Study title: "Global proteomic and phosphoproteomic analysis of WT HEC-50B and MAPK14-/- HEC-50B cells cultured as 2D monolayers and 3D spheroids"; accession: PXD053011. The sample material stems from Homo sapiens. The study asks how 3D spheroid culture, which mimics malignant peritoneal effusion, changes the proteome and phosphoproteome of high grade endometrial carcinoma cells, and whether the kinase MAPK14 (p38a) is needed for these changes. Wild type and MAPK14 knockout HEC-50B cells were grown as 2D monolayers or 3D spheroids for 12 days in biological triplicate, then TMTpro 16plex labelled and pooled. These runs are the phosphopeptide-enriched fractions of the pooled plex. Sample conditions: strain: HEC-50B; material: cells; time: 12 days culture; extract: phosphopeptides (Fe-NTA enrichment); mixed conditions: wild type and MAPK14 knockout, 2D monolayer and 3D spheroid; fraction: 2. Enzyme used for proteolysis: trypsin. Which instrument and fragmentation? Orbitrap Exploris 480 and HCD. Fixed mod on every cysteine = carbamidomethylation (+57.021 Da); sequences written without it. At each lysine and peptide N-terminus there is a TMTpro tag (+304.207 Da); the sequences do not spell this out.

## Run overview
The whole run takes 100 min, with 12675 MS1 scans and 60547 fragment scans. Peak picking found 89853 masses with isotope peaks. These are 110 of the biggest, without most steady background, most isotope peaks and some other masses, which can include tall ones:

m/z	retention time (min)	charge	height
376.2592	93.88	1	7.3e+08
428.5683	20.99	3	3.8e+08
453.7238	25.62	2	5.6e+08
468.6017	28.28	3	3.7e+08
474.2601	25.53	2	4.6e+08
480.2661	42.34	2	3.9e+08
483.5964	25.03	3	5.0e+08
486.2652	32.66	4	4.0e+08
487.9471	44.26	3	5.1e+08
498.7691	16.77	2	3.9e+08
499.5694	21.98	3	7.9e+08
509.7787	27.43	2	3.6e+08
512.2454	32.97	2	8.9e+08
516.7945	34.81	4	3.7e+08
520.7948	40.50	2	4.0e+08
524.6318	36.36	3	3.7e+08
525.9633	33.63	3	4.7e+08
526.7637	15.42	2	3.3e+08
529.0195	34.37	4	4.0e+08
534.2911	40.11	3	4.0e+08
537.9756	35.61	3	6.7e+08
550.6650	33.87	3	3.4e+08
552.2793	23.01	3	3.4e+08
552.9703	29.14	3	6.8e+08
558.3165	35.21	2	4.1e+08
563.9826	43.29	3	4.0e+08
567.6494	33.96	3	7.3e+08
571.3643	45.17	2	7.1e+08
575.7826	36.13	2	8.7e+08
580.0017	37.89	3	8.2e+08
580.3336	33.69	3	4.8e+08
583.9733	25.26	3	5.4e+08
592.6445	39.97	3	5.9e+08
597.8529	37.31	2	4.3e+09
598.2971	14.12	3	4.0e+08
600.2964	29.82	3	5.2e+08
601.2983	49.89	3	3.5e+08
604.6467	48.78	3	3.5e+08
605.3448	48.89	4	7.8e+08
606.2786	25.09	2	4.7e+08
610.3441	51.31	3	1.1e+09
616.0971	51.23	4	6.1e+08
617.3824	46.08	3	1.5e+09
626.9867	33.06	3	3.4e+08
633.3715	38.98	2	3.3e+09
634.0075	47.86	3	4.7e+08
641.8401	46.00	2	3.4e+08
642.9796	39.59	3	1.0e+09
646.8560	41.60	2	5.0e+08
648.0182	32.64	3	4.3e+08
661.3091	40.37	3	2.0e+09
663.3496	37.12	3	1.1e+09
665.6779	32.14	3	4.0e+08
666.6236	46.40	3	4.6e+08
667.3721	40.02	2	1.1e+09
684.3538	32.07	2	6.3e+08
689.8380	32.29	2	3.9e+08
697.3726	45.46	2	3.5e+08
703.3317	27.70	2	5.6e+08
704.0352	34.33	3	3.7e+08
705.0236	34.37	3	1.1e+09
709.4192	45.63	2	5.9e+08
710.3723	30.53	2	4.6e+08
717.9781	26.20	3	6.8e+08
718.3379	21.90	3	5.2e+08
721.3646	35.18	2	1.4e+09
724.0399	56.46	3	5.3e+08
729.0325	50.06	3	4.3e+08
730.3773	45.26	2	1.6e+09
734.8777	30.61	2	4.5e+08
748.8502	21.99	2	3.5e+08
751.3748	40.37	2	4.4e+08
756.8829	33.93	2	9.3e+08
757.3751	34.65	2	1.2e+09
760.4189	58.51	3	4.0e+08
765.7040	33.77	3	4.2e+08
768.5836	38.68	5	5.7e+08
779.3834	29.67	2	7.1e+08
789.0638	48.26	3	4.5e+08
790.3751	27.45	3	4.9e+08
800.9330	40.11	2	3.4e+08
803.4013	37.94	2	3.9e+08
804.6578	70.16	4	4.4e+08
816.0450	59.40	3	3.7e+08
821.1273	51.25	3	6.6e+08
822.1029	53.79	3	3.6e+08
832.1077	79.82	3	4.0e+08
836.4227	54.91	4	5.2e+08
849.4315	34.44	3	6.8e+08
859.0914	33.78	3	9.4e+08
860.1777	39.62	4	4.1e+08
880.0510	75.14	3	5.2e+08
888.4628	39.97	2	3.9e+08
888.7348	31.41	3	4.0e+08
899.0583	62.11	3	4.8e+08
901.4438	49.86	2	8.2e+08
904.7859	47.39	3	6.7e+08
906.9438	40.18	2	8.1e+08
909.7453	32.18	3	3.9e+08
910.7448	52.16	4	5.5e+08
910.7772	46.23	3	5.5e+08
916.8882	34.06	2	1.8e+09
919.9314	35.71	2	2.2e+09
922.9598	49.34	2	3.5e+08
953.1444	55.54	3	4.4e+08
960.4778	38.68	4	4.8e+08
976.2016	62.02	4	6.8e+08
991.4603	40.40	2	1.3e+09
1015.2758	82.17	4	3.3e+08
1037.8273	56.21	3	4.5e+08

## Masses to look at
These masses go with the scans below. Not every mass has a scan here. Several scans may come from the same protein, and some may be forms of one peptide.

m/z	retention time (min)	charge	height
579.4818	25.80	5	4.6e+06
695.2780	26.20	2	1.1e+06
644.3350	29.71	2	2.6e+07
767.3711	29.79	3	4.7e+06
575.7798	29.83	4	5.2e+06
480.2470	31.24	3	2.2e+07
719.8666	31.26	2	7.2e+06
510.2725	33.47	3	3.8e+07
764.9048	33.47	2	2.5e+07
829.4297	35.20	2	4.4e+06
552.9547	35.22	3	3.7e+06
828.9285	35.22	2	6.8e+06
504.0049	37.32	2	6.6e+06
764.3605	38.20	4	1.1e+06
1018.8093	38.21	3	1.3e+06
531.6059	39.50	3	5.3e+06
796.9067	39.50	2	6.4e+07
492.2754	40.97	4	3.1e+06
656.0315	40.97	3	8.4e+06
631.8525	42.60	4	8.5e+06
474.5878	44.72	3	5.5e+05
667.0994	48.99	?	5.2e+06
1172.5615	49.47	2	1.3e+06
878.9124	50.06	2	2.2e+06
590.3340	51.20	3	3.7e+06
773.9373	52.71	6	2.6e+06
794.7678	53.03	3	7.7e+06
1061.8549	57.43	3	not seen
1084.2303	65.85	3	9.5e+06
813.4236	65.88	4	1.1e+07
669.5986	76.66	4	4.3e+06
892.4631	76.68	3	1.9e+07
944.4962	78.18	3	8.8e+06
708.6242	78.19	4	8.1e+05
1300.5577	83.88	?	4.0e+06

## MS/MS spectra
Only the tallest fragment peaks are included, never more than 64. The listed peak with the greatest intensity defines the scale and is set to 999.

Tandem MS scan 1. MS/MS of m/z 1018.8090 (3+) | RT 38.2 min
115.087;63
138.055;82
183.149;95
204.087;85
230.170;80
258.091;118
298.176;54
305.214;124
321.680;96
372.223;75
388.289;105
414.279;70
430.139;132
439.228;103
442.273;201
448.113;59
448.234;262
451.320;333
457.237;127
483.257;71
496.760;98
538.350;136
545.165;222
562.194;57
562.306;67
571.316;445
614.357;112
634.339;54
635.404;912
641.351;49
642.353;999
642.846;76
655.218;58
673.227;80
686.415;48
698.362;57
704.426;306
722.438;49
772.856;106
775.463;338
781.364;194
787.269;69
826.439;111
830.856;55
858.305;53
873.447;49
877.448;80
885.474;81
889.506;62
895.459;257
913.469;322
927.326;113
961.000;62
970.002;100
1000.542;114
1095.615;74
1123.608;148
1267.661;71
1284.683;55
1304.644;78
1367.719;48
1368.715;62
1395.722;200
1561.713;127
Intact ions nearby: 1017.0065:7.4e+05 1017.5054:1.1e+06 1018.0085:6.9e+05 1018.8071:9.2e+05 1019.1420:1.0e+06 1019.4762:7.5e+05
Ions assigned:
642.35  b3
635.40  y3
571.32  b2
775.46  y5-H3PO4
451.32  y1
913.47  b6
704.43  y4-H3PO4
448.23  b6-H2O++
895.46  b6-H2O
545.17  internal PCGDD
442.27  b1
1395.72  b11
781.36  y12-H3PO4++
1123.61  b8
538.35  y2
430.14  internal PCGD
457.24  b6++
1561.71  y12-H3PO4
305.21  whole tag
258.09  internal PC
614.36  a3
826.44  b5
496.76  b7-H2O++
321.68  b3++
885.47  a6
673.23  internal PCGDDQ
1304.64  y10-H3PO4
1095.62  a8
1267.66  b10
483.26  internal PISGQ
414.28  a1
562.31  b8++
889.51  y6-H3PO4
1368.72  a11 isotope
448.11  internal CGDD
698.36  b11++
298.18  internal SPI
634.34  b10++
873.45  y5
1367.72  a11
First choice: HEAPSSPISGQPCGDDQNAS[Phospho]PSK
Confidence: firm, 99%

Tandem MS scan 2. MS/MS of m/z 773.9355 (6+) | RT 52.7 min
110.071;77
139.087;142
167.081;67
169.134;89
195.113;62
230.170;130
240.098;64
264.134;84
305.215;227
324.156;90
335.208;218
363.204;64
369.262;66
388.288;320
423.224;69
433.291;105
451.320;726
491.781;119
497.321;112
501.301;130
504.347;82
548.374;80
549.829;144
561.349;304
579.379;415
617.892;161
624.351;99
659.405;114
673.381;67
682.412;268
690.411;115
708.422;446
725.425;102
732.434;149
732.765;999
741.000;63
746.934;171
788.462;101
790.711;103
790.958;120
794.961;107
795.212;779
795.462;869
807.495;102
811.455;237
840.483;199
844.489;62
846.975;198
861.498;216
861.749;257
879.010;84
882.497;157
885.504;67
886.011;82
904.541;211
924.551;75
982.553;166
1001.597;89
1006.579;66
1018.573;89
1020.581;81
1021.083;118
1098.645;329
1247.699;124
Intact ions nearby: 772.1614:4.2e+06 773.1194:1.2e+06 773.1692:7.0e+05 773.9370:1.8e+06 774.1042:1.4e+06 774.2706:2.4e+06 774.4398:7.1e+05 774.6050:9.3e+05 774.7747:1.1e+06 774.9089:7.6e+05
Ions assigned:
732.77  b11+++
451.32  y1
708.42  y3
579.38  y2
1098.65  y7
561.35  b4++
682.41  b6++
811.46  b8++
305.22  whole tag
904.54  y5
840.48  b14+++
846.98  b9++
746.93  b7++
982.55  internal PPEPEK
617.89  b5++
882.50  b10++
549.83  y7++
501.30  y6++
690.41  y3-H2O
659.41  internal PEK
497.32  b3++
433.29  b2++
807.50  y4
324.16  internal PPE
1001.60  y6
504.35  internal AK
423.22  internal PPVE
885.50  internal PEPEK
369.26  b1++
195.11  internal PP
First choice: KQQQLEEEAAKPPEPEKPVS[Phospho]PPPVEQK
Confidence: firm, 99%

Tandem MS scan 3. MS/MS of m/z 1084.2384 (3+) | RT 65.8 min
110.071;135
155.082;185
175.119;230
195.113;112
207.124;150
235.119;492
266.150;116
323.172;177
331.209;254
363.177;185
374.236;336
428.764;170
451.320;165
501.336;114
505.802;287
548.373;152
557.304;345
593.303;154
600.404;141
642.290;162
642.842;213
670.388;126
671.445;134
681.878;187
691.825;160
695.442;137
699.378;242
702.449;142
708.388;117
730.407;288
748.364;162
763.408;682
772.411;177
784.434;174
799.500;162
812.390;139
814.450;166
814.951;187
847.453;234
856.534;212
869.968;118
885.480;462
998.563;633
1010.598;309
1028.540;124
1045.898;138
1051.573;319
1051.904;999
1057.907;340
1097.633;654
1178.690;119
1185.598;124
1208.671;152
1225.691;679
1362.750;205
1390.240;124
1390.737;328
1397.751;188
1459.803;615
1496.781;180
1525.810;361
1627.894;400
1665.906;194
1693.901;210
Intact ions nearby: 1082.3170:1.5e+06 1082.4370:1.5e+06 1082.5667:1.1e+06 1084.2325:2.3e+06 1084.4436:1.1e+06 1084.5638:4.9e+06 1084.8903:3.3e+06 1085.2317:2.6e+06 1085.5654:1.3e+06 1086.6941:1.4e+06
Ions assigned:
1051.90  parent-H3PO4+++ isotope
763.41  b10-H3PO4++
1225.69  y11
1097.63  y10
998.56  y9
1459.80  y13
235.12  internal PH
885.48  y8
1627.89  y15
1525.81  b10-H3PO4
557.30  y5
1390.74  y24++ isotope
1051.57  parent-H3PO4+++
730.41  y13++
331.21  y3
699.38  b9-H3PO4++
847.45  b12-H3PO4++
175.12  y1
642.84  b8-H3PO4++
1693.90  b12-H3PO4
1362.75  y12
1397.75  b9-H3PO4
681.88  y12++
814.95  y15++ isotope
363.18  internal PHQ
784.43  y7
814.45  y15++
748.36  b9++
642.29  b7++
691.83  b8++
593.30  b7-H3PO4++
1208.67  y11-NH3
207.12  internal PH-CO
812.39  b10++
110.07  imm(H)
670.39  y6
1390.24  y24++
1185.60  b7-H3PO4
1028.54  b15-H3PO4++
869.97  y16-NH3++
266.15  internal PAP
First choice: S[Phospho]PNREWEVLQPAPHQVITNLPEGVR
Confidence: good, 90%

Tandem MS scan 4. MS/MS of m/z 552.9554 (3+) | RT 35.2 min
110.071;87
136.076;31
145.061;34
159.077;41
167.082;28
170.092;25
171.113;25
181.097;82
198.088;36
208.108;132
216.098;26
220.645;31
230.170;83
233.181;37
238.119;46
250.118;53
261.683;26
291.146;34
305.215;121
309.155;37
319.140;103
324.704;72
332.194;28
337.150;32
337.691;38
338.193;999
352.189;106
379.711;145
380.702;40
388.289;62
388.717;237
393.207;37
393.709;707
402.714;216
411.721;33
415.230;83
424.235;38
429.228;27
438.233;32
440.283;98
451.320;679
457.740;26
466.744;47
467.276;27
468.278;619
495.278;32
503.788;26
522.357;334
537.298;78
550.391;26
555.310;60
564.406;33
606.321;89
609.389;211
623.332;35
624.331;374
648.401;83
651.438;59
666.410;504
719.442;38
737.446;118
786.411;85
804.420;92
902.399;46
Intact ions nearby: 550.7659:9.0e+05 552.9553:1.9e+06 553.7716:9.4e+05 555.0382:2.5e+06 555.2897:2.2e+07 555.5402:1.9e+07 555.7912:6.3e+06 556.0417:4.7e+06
Ions assigned:
451.32  y1
468.28  b1
666.41  y4
624.33  b3-H3PO4
522.36  y2
609.39  y3
305.22  whole tag
737.45  y5
440.28  a1
648.40  y4-H2O
537.30  b2-H2O
324.70  y4-H2O++
555.31  b2
902.40  b5-H2O
159.08  internal SA
719.44  y5-H2O
198.09  internal AGS-H2O
145.06  internal GS
136.08  imm(Y)
216.10  internal AGS
261.68  y2++
First choice: YSS[Phospho]PTAGSAK
Confidence: firm, 98%

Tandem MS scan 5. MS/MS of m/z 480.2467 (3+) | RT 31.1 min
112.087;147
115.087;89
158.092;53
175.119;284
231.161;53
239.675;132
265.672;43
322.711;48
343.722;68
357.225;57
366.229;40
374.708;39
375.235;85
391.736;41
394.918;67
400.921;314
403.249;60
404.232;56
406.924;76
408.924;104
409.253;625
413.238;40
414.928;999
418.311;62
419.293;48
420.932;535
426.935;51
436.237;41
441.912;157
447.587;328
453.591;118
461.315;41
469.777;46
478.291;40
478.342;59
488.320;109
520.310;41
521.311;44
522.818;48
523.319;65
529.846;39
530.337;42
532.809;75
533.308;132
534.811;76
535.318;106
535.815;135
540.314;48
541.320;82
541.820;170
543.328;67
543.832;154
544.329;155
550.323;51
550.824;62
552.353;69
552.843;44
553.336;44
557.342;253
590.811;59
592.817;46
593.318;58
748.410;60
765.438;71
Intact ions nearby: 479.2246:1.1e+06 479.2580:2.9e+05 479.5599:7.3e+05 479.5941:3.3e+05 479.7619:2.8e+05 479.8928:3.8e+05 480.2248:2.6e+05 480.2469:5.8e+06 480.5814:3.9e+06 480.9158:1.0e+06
Ions assigned:
447.59  parent-H3PO4+++
175.12  y1
557.34  y5-H3PO4
112.09  imm(R-NH3)
488.32  y4
375.24  y3
343.72  b3-H3PO4++
357.23  y3-H2O
158.09  y1-NH3
231.16  b1++
265.67  b2-H3PO4++
530.34  b2-H3PO4
461.32  b1
First choice: RS[Phospho]RS[Phospho]ISLR
Confidence: good, 95%
Next best: RS[Phospho]RSIS[Phospho]LR - speculative, 5%

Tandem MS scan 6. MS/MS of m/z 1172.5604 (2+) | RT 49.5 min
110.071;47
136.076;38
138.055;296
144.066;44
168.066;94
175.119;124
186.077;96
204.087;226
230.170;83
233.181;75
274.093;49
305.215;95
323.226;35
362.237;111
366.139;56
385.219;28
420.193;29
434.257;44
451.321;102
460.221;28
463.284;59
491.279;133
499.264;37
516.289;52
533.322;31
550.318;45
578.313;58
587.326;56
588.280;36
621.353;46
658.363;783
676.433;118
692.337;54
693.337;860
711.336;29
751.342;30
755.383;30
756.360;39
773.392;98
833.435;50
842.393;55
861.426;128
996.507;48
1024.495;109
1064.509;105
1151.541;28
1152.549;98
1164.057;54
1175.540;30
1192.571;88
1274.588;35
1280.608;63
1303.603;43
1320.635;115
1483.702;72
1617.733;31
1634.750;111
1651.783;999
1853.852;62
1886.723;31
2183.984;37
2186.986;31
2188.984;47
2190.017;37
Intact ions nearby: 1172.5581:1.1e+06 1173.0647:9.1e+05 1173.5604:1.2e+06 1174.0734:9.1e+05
Ions assigned:
1651.78  y14
693.34  b4
658.36  y6
491.28  b2
861.43  b6
175.12  y1
1320.64  y11
1634.75  y14-NH3
362.24  b1
1024.50  b7
1064.51  y9
1152.55  b8
773.39  y7
305.22  whole tag
1192.57  y10
1483.70  y12
1280.61  b9
1853.85  y16
463.28  a2
578.31  b3
587.33  y5
1164.06  parent-NH3++
516.29  y4
833.44  a6
550.32  a3
1303.60  y11-NH3
756.36  y7-NH3
136.08  imm(Y)
499.26  y4-NH3
588.28  y10-NH3++
751.34  internal PAYQQY
1175.54  y10-NH3
755.38  y7-H2O
460.22  internal PAYQ
385.22  y3-NH3
First choice: GESDPAYQQYQDAANNLR
Confidence: firm, 99%

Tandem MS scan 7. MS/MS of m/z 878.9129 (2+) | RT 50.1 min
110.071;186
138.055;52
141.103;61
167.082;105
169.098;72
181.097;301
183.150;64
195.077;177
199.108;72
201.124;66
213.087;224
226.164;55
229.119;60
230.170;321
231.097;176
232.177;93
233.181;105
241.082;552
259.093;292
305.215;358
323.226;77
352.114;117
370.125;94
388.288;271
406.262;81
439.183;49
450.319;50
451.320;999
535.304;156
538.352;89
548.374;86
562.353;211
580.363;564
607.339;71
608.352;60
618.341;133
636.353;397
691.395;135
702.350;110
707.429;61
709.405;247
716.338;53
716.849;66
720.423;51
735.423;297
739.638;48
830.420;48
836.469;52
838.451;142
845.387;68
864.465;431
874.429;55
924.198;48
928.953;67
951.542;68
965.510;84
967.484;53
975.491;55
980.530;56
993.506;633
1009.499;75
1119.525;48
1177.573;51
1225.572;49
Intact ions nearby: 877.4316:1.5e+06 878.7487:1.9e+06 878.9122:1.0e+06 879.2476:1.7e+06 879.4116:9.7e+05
Ions assigned:
451.32  y1
580.36  y2
305.22  whole tag
562.35  y2-H2O
836.47  b4-H3PO4
First choice: T[Phospho]REYY[Phospho]EK
Confidence: speculative, 35%
Next best: TREY[Phospho]Y[Phospho]EK - speculative, 35%; T[Phospho]REY[Phospho]YEK - speculative, 5%; TERY[Phospho]Y[Phospho]EK - speculative, 5%

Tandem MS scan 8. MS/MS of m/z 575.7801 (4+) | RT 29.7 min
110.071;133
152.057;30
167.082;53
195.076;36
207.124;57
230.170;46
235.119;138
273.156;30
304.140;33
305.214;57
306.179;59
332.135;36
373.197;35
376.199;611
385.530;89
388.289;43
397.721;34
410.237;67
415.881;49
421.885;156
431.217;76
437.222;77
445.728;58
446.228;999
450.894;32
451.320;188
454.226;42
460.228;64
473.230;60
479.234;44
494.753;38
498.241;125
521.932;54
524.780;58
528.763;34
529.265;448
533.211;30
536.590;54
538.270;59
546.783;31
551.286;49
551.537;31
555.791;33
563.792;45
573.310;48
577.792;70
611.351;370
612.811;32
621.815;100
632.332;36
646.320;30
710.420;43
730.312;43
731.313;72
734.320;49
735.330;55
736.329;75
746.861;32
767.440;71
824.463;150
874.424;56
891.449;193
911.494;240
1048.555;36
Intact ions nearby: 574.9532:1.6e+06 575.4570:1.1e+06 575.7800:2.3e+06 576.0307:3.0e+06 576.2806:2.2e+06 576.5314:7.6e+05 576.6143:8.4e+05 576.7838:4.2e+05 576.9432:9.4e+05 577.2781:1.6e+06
Ions assigned:
446.23  b5++
529.27  b7-H3PO4++
611.35  y2
911.49  y6
891.45  b5
451.32  y1
824.46  y5
235.12  internal PH
110.07  imm(H)
437.22  b5-H2O++
767.44  y4
577.79  b8-H3PO4++
306.18  y2++
524.78  y7++
305.21  whole tag
207.12  internal PH-CO
874.42  b5-NH3
551.29  parent-H3PO4++++
573.31  y8++
730.31  b10-NH3++
710.42  y3
494.75  b6++
1048.56  y7
746.86  b12-H3PO4++
551.54  parent-H3PO4++++ isotope
646.32  b9-H3PO4++
First choice: REEGDPS[Phospho]PHSGGVCK
Confidence: firm, 99%

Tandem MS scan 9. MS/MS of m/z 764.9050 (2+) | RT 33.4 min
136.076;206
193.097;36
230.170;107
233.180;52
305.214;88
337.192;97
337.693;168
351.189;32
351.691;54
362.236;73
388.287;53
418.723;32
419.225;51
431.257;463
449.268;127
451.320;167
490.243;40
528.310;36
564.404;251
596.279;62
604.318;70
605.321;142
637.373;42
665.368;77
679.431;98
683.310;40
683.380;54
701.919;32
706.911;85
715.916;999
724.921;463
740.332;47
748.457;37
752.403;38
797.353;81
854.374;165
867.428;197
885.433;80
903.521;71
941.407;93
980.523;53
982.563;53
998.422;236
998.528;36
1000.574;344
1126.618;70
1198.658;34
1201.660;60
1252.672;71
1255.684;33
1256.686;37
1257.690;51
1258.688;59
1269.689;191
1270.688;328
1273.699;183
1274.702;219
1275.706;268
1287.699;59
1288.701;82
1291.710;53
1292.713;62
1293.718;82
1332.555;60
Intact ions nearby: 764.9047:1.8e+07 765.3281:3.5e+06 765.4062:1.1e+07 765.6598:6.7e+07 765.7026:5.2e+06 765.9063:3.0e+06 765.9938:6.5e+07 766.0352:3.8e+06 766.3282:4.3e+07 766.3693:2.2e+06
Ions assigned:
715.92  parent-H3PO4++
431.26  b2-H3PO4
1000.57  y6
564.40  y2
867.43  b6-H3PO4
451.32  y1
679.43  y3
305.21  whole tag
665.37  b4-H3PO4
362.24  b1
903.52  y5
982.56  y6-H2O
752.40  b5-H3PO4
748.46  y4-H2O
528.31  b3-H3PO4
First choice: GS[Phospho]PHSDLK
Confidence: good, 90%
Next best: GSPHS[Phospho]DLK - speculative, 5%

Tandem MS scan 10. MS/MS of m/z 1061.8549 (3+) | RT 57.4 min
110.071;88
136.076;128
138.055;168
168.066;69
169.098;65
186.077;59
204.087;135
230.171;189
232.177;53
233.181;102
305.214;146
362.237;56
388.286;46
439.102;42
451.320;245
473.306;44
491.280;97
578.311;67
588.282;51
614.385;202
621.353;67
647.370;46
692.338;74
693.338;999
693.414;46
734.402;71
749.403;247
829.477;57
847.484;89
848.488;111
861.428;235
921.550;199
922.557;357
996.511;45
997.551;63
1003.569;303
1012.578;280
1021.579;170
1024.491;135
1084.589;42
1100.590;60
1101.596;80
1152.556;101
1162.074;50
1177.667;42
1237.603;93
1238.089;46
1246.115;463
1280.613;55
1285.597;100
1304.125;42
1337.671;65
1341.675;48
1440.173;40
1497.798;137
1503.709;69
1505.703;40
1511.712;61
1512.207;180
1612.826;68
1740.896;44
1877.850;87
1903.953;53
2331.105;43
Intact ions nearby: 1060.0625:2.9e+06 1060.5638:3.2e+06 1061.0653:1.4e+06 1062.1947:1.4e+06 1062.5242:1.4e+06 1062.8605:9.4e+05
Against scan 6, this peptide measures about 839.44 Da heavier. Shared peaks include that scan's b1, b2, b3, b4, b6, b7, b8 and b9. Shifted by that mass: scan 6's y6 to 1497.80 (y10 here), y7 to 1612.83 (y11 here), y9 to 1903.95 (y13 here).
Ions assigned:
693.34  b4
1246.12  y18++
749.40  y10++
451.32  y1
861.43  b6
614.39  y2
305.21  whole tag
1497.80  y10
1024.49  b7
136.08  imm(Y)
1152.56  b8
1285.60  b20++
491.28  b2
1237.60  y18-NH3++
1612.83  y11
621.35  y7++
578.31  b3
169.10  internal PA
362.24  b1
1280.61  b9
1903.95  y13
588.28  internal PAYQQ
1162.07  y16++
1740.90  y12
First choice: GESDPAYQQYQDAANNLREDYK
Confidence: firm, 99%

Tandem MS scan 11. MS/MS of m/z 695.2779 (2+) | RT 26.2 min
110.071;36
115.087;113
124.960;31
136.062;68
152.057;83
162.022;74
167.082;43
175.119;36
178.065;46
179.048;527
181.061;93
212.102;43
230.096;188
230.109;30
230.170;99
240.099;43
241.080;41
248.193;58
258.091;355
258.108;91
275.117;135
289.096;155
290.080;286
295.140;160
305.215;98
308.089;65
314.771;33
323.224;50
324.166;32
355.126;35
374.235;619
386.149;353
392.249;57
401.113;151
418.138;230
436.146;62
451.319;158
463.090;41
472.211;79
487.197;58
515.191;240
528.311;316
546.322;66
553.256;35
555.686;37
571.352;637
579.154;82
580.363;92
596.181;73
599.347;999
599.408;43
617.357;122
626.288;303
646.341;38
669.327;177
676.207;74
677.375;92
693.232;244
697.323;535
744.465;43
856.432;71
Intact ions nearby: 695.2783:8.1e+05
Ions assigned:
599.35  b4-H3PO4
697.32  b4
179.05  y1
258.09  internal PC
386.15  internal PCQ
528.31  b3-H3PO4
626.29  b3
290.08  y2-H2O
693.23  y5
515.19  internal PCQE
418.14  y3-H2O
230.10  internal PC-CO
669.33  a4
289.10  internal CQ
305.22  whole tag
258.11  internal QE
579.15  y4-NH3
472.21  b1
676.21  y5-NH3
596.18  y4
856.43  b6-H3PO4
308.09  y2
436.15  y3
240.10  internal QE-H2O
First choice: S[Phospho]PGAPCQEC
Confidence: firm, 99%

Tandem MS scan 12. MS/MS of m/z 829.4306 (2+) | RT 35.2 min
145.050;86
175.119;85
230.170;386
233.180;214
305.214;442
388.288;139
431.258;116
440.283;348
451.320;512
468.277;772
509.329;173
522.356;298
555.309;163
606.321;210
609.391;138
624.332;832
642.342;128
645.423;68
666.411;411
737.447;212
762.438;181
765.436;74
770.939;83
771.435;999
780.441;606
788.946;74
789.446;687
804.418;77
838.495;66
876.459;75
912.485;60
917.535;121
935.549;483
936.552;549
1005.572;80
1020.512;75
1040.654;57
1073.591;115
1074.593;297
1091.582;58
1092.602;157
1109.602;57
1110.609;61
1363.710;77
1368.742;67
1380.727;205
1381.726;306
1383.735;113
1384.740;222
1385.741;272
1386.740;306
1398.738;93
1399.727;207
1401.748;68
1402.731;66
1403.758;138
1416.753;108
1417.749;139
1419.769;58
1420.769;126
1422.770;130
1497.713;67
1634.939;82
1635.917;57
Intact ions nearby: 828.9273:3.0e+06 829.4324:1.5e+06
Ions assigned:
624.33  b3-H3PO4
468.28  b1
936.55  y7 isotope
451.32  y1
935.55  y7
305.21  whole tag
666.41  y4
440.28  a1
522.36  y2
737.45  y5
555.31  b2
609.39  y3
917.54  y7-H2O
838.50  y6
First choice: YSS[Phospho]PTAGSAK via the M+1 peak
Confidence: firm, 99%

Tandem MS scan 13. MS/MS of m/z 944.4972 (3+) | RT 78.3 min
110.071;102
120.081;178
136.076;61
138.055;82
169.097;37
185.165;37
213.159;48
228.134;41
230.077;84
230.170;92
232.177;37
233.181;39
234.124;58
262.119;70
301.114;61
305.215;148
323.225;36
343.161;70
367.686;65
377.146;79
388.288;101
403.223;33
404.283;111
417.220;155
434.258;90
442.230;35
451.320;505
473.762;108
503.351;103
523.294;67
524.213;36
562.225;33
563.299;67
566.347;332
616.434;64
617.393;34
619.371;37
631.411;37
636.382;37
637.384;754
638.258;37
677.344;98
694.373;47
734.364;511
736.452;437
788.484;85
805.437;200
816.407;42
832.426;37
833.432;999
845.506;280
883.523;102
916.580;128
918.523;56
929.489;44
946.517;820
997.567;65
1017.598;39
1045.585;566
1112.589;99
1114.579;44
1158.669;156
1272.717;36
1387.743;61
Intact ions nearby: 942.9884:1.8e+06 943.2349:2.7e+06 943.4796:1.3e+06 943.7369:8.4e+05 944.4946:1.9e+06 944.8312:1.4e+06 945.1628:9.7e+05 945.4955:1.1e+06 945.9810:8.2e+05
Ions assigned:
833.43  b5
946.52  b6
637.38  y3
1045.59  b7
734.36  b4
451.32  y1
736.45  y4
566.35  y2
805.44  a5
120.08  imm(F)
1158.67  b8
305.22  whole tag
883.52  y5
1112.59  y7
677.34  b3
434.26  b1
230.08  internal ND
377.15  internal NFD
343.16  internal LND
262.12  internal NF
563.30  b2
997.57  y6
1387.74  b10
301.11  internal ENG
234.12  internal NF-CO
918.52  a6
213.16  internal VL
929.49  b6-NH3
816.41  b5-NH3
228.13  internal LN
185.17  internal VL-CO
619.37  y3-H2O
1272.72  b9
524.21  internal FDNF
442.23  internal VLND
First choice: EENGVLVLNDANFDNFVADK
Confidence: firm, 99%

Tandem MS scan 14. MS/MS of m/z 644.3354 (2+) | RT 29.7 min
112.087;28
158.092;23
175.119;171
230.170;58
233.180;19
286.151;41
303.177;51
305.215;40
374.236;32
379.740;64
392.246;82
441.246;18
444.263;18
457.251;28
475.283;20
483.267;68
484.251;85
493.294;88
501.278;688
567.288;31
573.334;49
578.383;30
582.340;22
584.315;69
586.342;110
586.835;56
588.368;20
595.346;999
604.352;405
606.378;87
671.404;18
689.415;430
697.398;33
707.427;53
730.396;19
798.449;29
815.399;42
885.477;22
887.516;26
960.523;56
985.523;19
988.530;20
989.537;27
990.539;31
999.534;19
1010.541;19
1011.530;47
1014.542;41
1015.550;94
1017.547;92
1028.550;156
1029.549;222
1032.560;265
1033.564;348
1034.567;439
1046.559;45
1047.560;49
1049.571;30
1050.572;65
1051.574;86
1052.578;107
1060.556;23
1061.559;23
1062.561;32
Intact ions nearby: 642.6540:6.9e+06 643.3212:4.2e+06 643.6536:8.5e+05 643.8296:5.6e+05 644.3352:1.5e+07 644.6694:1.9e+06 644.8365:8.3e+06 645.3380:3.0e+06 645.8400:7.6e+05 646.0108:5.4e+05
Ions assigned:
595.35  parent-H3PO4++
501.28  y4
689.42  b4-H3PO4
175.12  y1
493.29  b2
606.38  b3
484.25  y4-NH3
392.25  b1
584.32  y5-H3PO4
483.27  y4-H2O
303.18  y2
286.15  y2-NH3
305.22  whole tag
697.40  y6-H3PO4
578.38  a3
798.45  y7-H3PO4
112.09  imm(R-NH3)
887.52  b6-H3PO4
158.09  y1-NH3
588.37  b3-H2O
475.28  b2-H2O
First choice: STLT[Phospho]PTQR
Confidence: firm, 99%

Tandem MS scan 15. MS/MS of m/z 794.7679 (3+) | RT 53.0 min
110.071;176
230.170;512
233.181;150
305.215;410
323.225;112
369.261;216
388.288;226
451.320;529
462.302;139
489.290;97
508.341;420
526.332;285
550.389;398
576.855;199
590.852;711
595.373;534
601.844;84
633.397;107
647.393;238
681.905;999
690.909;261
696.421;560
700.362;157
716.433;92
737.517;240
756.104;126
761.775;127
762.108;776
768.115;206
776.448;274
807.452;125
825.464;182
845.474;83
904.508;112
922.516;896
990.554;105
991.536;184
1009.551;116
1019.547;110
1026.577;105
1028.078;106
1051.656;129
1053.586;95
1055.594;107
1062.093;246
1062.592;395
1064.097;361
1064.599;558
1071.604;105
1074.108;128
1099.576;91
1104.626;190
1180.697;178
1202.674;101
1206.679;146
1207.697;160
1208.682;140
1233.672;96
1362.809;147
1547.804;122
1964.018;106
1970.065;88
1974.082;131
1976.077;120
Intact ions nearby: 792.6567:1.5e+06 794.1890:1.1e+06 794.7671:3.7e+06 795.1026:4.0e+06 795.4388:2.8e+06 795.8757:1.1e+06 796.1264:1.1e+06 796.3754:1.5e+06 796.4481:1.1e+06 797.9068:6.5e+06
Ions assigned:
681.91  b6-H3PO4++
922.52  y6
762.11  parent-H3PO4+++
590.85  b4++
696.42  y4
595.37  y3
451.32  y1
508.34  y2
305.22  whole tag
526.33  b3++
737.52  b1
647.39  b5++
369.26  b1++
1104.63  y8-H3PO4
991.54  y7-H3PO4
825.46  y5
1180.70  b4
1362.81  b6-H3PO4
462.30  b2++
1051.66  b3
807.45  y5-H2O
1547.80  y11-H3PO4
904.51  y6-H2O
1233.67  y9-H3PO4
845.47  b9-H3PO4++
First choice: KWQELS[Phospho]PETSGK
Confidence: firm, 99%

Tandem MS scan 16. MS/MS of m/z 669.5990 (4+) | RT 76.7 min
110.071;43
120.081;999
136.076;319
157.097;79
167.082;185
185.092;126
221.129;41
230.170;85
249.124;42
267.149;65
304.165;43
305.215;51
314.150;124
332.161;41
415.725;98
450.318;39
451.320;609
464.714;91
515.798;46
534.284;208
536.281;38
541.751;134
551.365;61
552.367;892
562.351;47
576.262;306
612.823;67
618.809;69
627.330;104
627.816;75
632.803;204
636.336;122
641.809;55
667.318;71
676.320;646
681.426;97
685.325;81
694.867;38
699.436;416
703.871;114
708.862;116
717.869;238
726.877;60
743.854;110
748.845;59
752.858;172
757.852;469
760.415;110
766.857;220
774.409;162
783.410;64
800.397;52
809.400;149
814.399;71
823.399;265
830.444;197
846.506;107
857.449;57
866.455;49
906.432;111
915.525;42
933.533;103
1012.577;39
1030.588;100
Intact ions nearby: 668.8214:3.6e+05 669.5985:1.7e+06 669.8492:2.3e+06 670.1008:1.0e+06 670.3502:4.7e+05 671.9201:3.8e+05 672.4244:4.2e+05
Ions assigned:
120.08  imm(F)
552.37  y2
676.32  b10-H2O++
451.32  y1
757.85  b11-H2O++
699.44  y3
136.08  imm(Y)
576.26  b8-H2O++
823.40  b12++
717.87  b11-H3PO4++
766.86  b11++
534.28  b2
632.80  b9-H2O++
830.44  b5-H3PO4
167.08  internal PS-H2O
774.41  b12-H3PO4++
541.75  b7++
185.09  internal PS
314.15  internal PSF-H2O
636.34  b10-H3PO4++
906.43  b14-H2O++
846.51  y4
933.53  y5
1030.59  y6
415.73  b5-H3PO4++
681.43  y3-H2O
464.71  b5++
685.33  b10++
157.10  internal PS-CO
814.40  b12-H2O++
641.81  b9++
305.22  whole tag
866.46  b14-H3PO4++
515.80  y6++
249.12  internal FT
915.53  y5-H2O
332.16  internal PSF
221.13  internal FT-CO
1012.58  y6-H2O
536.28  b8-H3PO4++
First choice: NDARS[Phospho]PGSISYLPSFFTK
Confidence: firm, 99%

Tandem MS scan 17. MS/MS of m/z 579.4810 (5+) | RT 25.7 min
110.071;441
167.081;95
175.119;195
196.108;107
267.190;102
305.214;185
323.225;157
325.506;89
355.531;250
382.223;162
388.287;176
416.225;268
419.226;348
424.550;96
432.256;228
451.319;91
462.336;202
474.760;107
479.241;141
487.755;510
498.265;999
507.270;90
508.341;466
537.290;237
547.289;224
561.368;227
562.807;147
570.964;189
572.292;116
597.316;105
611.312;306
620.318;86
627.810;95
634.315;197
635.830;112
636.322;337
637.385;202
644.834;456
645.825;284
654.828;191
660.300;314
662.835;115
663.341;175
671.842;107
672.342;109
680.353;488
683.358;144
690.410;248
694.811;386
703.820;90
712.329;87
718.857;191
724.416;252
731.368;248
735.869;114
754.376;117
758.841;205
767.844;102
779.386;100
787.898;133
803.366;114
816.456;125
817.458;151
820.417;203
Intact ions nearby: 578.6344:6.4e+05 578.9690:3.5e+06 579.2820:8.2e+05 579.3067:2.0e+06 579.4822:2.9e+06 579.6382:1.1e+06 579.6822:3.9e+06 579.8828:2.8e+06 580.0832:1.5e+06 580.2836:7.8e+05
Ions assigned:
498.27  b6-H3PO4++
487.76  y8++
680.35  y12++
644.83  y11++
110.07  imm(H)
694.81  b9-H2O++
419.23  y7++
636.32  y11-NH3++
660.30  b8++
611.31  b8-H3PO4++
416.23  y4
537.29  y9++
758.84  b10-H2O++
820.42  y7-NH3
175.12  y1
718.86  b10-H3PO4++
654.83  b9-H3PO4++
305.21  whole tag
382.22  b4++
683.36  y6-NH3
479.24  y8-NH3++
787.90  y14++
754.38  b11-H3PO4++
572.29  y10-NH3++
735.87  y13-NH3++
803.37  b11++
635.83  y11-H2O++
672.34  y12-NH3++ isotope
671.84  y12-NH3++
767.84  b10++
779.39  y14-NH3++
703.82  b9++
325.51  y8+++
First choice: TSNRYS[Phospho]PESQAQSVHHQRPGSR
Confidence: fair, 75%
Next best: T[Phospho]SNRYSPESQAQSVHHQRPGSR - speculative, 10%; TSNRYSPES[Phospho]QAQSVHHQRPGSR - speculative, 5%

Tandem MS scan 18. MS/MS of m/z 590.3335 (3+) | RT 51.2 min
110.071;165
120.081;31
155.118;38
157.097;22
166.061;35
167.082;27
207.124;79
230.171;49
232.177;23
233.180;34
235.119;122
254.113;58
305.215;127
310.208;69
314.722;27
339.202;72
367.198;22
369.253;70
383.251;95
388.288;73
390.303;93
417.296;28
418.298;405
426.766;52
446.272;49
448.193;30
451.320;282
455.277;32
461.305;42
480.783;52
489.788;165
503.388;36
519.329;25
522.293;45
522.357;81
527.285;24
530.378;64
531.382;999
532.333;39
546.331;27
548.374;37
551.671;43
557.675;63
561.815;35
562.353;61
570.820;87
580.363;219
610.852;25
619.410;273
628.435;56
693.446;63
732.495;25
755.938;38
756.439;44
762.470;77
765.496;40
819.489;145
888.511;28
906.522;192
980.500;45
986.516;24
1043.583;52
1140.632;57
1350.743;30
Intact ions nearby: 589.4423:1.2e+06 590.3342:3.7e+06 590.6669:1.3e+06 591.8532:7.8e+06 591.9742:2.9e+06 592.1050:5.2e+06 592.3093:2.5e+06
Ions assigned:
531.38  b2
418.30  b1
451.32  y1
580.36  y2
906.52  y6-H3PO4
489.79  b7-H3PO4++
110.07  imm(H)
819.49  y5-H3PO4
305.22  whole tag
235.12  internal PH
383.25  b4++
390.30  a1
570.82  y8-H3PO4++
207.12  internal PH-CO
762.47  y4-H3PO4
693.45  y3
557.68  parent-H3PO4+++
562.35  y2-H2O
1140.63  y8-H3PO4
628.44  b3
426.77  b5++
1043.58  y7-H3PO4
446.27  b6-H2O++
522.29  y7-H3PO4++
765.50  b4
503.39  a2
455.28  b6++
546.33  b8-H3PO4++
610.85  b9-H3PO4++
First choice: IIPHSGS[Phospho]IEK
Confidence: firm, 99%

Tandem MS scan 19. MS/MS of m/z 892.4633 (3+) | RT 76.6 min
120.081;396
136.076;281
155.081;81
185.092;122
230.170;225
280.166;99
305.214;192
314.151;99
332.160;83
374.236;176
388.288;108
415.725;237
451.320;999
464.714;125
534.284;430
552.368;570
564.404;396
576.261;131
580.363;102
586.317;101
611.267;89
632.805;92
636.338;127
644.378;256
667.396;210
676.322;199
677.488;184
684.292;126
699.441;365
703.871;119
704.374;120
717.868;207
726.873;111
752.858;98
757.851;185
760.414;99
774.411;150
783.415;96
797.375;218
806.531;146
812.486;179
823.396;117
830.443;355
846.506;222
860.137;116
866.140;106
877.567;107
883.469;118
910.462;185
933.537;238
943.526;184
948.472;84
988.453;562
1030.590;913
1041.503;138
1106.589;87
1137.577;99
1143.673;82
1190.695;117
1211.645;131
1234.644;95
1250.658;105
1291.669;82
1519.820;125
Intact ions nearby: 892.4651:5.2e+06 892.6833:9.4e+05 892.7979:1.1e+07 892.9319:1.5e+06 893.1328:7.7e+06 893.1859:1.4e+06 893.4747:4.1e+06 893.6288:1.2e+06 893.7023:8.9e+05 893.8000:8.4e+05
Same neutral mass as scan 16, in a different charge state and at about the same time. The peaks in common include that scan's b5++, b12++, y1, y2, y3, y4, y5 and y6.
Ions assigned:
451.32  y1
1030.59  y6
552.37  y2
534.28  b2
120.08  imm(F)
699.44  y3
830.44  b5-H3PO4
136.08  imm(Y)
933.54  y5
415.73  b5-H3PO4++
846.51  y4
717.87  b11-H3PO4++
676.32  b10-H2O++
305.21  whole tag
757.85  b11-H2O++
774.41  b12-H3PO4++
576.26  b8-H2O++
636.34  b10-H3PO4++
464.71  b5++
185.09  internal PS
823.40  b12++
314.15  internal PSF-H2O
632.81  b9-H2O++
332.16  internal PSF
1143.67  y7
155.08  internal PG
First choice: NDARS[Phospho]PGSISYLPSFFTK
Confidence: firm, 99%

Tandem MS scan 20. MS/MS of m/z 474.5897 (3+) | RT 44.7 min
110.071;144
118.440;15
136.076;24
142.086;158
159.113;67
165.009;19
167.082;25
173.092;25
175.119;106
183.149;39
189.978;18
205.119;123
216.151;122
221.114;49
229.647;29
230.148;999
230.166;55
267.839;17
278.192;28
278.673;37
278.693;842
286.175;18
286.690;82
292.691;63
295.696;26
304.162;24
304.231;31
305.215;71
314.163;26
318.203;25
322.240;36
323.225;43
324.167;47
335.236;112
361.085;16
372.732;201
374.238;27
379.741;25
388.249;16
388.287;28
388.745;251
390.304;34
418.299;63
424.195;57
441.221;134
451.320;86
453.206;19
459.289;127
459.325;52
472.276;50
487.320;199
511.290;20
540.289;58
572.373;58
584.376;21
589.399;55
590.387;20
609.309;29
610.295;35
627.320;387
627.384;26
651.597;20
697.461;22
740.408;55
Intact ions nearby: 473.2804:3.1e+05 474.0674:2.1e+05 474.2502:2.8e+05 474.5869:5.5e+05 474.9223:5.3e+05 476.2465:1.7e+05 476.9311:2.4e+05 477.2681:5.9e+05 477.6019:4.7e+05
Ions assigned:
627.32  y5
487.32  b2-H3PO4
110.07  imm(H)
441.22  y3
175.12  y1
305.22  whole tag
418.30  b1
540.29  y4
424.20  y3-NH3
740.41  y6
221.11  y3++
324.17  internal SVH
610.30  y5-NH3
390.30  a1
609.31  y5-H2O
314.16  y5++
304.16  y2
697.46  b4-H3PO4
584.38  b3-H3PO4
First choice: LS[Phospho]PISVHER
Confidence: firm, 99%

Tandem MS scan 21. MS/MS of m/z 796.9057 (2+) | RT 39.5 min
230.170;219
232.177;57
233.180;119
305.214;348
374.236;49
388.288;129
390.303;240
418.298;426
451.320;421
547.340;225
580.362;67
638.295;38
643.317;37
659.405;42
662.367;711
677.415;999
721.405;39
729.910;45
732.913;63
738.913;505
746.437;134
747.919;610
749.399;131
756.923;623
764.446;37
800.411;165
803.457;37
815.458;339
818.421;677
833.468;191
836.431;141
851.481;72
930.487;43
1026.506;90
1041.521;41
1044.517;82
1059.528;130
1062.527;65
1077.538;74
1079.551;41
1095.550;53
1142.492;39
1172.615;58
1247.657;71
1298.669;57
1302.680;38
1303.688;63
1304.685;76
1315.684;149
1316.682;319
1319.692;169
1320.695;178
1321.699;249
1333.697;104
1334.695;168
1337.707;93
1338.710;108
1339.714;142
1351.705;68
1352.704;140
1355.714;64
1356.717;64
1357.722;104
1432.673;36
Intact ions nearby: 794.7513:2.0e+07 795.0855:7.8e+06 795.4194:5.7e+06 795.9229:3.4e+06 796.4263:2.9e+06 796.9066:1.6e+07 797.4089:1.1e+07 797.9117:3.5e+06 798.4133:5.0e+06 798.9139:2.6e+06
Ions assigned:
677.42  y3
662.37  b3
818.42  b5-H3PO4
747.92  parent-H3PO4++
418.30  b1
451.32  y1
305.21  whole tag
390.30  a1
547.34  b2
833.47  y5-H3PO4
746.44  y4-H3PO4
749.40  b4
1044.52  b7-H3PO4
1077.54  y7-H3PO4
580.36  y2
659.41  y3-H2O
721.41  a4
1142.49  b7
First choice: IEDSS[Phospho]PEK
Confidence: firm, 98%

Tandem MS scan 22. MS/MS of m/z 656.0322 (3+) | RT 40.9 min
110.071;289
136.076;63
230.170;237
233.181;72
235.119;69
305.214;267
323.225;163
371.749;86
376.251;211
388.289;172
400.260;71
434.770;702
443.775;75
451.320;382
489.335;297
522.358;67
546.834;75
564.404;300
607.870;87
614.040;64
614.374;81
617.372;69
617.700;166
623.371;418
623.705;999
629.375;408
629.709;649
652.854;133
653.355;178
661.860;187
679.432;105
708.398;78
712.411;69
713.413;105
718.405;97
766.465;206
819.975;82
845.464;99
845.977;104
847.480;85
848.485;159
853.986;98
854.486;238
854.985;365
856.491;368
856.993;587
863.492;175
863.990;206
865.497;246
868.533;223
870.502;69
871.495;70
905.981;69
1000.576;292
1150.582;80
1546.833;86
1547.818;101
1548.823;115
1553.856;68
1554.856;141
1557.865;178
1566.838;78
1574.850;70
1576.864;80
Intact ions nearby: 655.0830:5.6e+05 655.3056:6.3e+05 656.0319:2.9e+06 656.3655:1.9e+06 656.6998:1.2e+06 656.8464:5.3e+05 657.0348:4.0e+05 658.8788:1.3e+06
Compared with scan 9, the neutral mass is about 437.28 Da heavier. Shared peaks include scan 9's y1, y2, y3 and y6.
Ions assigned:
434.77  b6-H3PO4++
623.37  parent-H3PO4+++
451.32  y1
564.40  y2
489.34  b2
1000.58  y6
110.07  imm(H)
305.21  whole tag
868.53  b6-H3PO4
376.25  b1
766.47  y4
653.36  b10-H3PO4++ isotope
652.85  b10-H3PO4++
679.43  y3
371.75  b4++
400.26  b5++
First choice: ALPRGS[Phospho]PHSDLK
Confidence: firm, 99%

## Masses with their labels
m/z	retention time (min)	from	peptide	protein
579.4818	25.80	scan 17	TSNRYS[Phospho]PESQAQSVHHQRPGSR (site uncertain)	NCOR1
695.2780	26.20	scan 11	S[Phospho]PGAPCQEC	RNF216
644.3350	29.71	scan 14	STLT[Phospho]PTQR	NCOR1
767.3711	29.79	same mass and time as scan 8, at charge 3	REEGDPS[Phospho]PHSGGVCK	NCOR1
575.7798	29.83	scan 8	REEGDPS[Phospho]PHSGGVCK	NCOR1
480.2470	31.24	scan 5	RS[Phospho]RS[Phospho]ISLR (site uncertain)	SRSF7
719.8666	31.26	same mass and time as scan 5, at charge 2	RS[Phospho]RS[Phospho]ISLR (site uncertain)	SRSF7
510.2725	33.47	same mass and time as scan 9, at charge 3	GS[Phospho]PHSDLK (site uncertain)	NCOR1
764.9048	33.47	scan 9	GS[Phospho]PHSDLK (site uncertain)	NCOR1
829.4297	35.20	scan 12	YSS[Phospho]PTAGSAK via the M+1 peak	RBL1
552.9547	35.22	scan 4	YSS[Phospho]PTAGSAK	RBL1
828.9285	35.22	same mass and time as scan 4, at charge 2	YSS[Phospho]PTAGSAK	RBL1
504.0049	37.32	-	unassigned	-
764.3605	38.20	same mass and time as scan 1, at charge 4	HEAPSSPISGQPCGDDQNAS[Phospho]PSK	NCOR1
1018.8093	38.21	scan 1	HEAPSSPISGQPCGDDQNAS[Phospho]PSK	NCOR1
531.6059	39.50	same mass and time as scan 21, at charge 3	IEDSS[Phospho]PEK	NCOR1
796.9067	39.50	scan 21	IEDSS[Phospho]PEK	NCOR1
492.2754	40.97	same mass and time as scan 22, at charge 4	ALPRGS[Phospho]PHSDLK	NCOR1
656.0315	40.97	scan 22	ALPRGS[Phospho]PHSDLK	NCOR1
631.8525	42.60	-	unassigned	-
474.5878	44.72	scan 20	LS[Phospho]PISVHER	RBL1
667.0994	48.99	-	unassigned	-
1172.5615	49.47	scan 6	GESDPAYQQYQDAANNLR	PDIA4
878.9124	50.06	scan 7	T[Phospho]REYY[Phospho]EK (only a guess)	NCOR1, if the peptide is right
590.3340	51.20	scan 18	IIPHSGS[Phospho]IEK	ZNF830
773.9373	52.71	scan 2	KQQQLEEEAAKPPEPEKPVS[Phospho]PPPVEQK	NCOR1
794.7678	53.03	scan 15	KWQELS[Phospho]PETSGK	RNF216
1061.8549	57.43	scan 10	GESDPAYQQYQDAANNLREDYK	PDIA4
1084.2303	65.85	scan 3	S[Phospho]PNREWEVLQPAPHQVITNLPEGVR	NCOR1
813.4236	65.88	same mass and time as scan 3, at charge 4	S[Phospho]PNREWEVLQPAPHQVITNLPEGVR	NCOR1
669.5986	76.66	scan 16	NDARS[Phospho]PGSISYLPSFFTK	NCOR1
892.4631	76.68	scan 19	NDARS[Phospho]PGSISYLPSFFTK	NCOR1
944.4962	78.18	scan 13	EENGVLVLNDANFDNFVADK	PDIA4
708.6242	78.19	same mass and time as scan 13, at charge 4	EENGVLVLNDANFDNFVADK	PDIA4
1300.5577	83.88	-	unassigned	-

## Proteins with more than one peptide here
- Scans 1, 2, 3, 8, 9, 14, 16, 17, 19, 21 and 22: 10 peptides of Nuclear receptor corepressor 1 (NCOR1, O75376). These scans cover residues 153-175, 205-231, 999-1023, 1192-1199, 1276-1287, 1519-1526, 2097-2118, 2180-2197 and 2309-2323 of its 2440 residues. Scan 7 may belong here too.
- Scans 4, 12 and 20: 2 peptides of Retinoblastoma-like protein 1 (RBL1, P28749). These scans cover residues 639-657 of its 1068 residues.
- Scans 6, 10 and 13: 3 peptides of Protein disulfide-isomerase A4 (PDIA4, P13667). These scans cover residues 60-79 and 314-335 of its 645 residues.
- Scans 11 and 15: 2 peptides of E3 ubiquitin-protein ligase RNF216 (RNF216, Q9NWF9). These scans cover residues 414-425 and 719-727 of its 866 residues.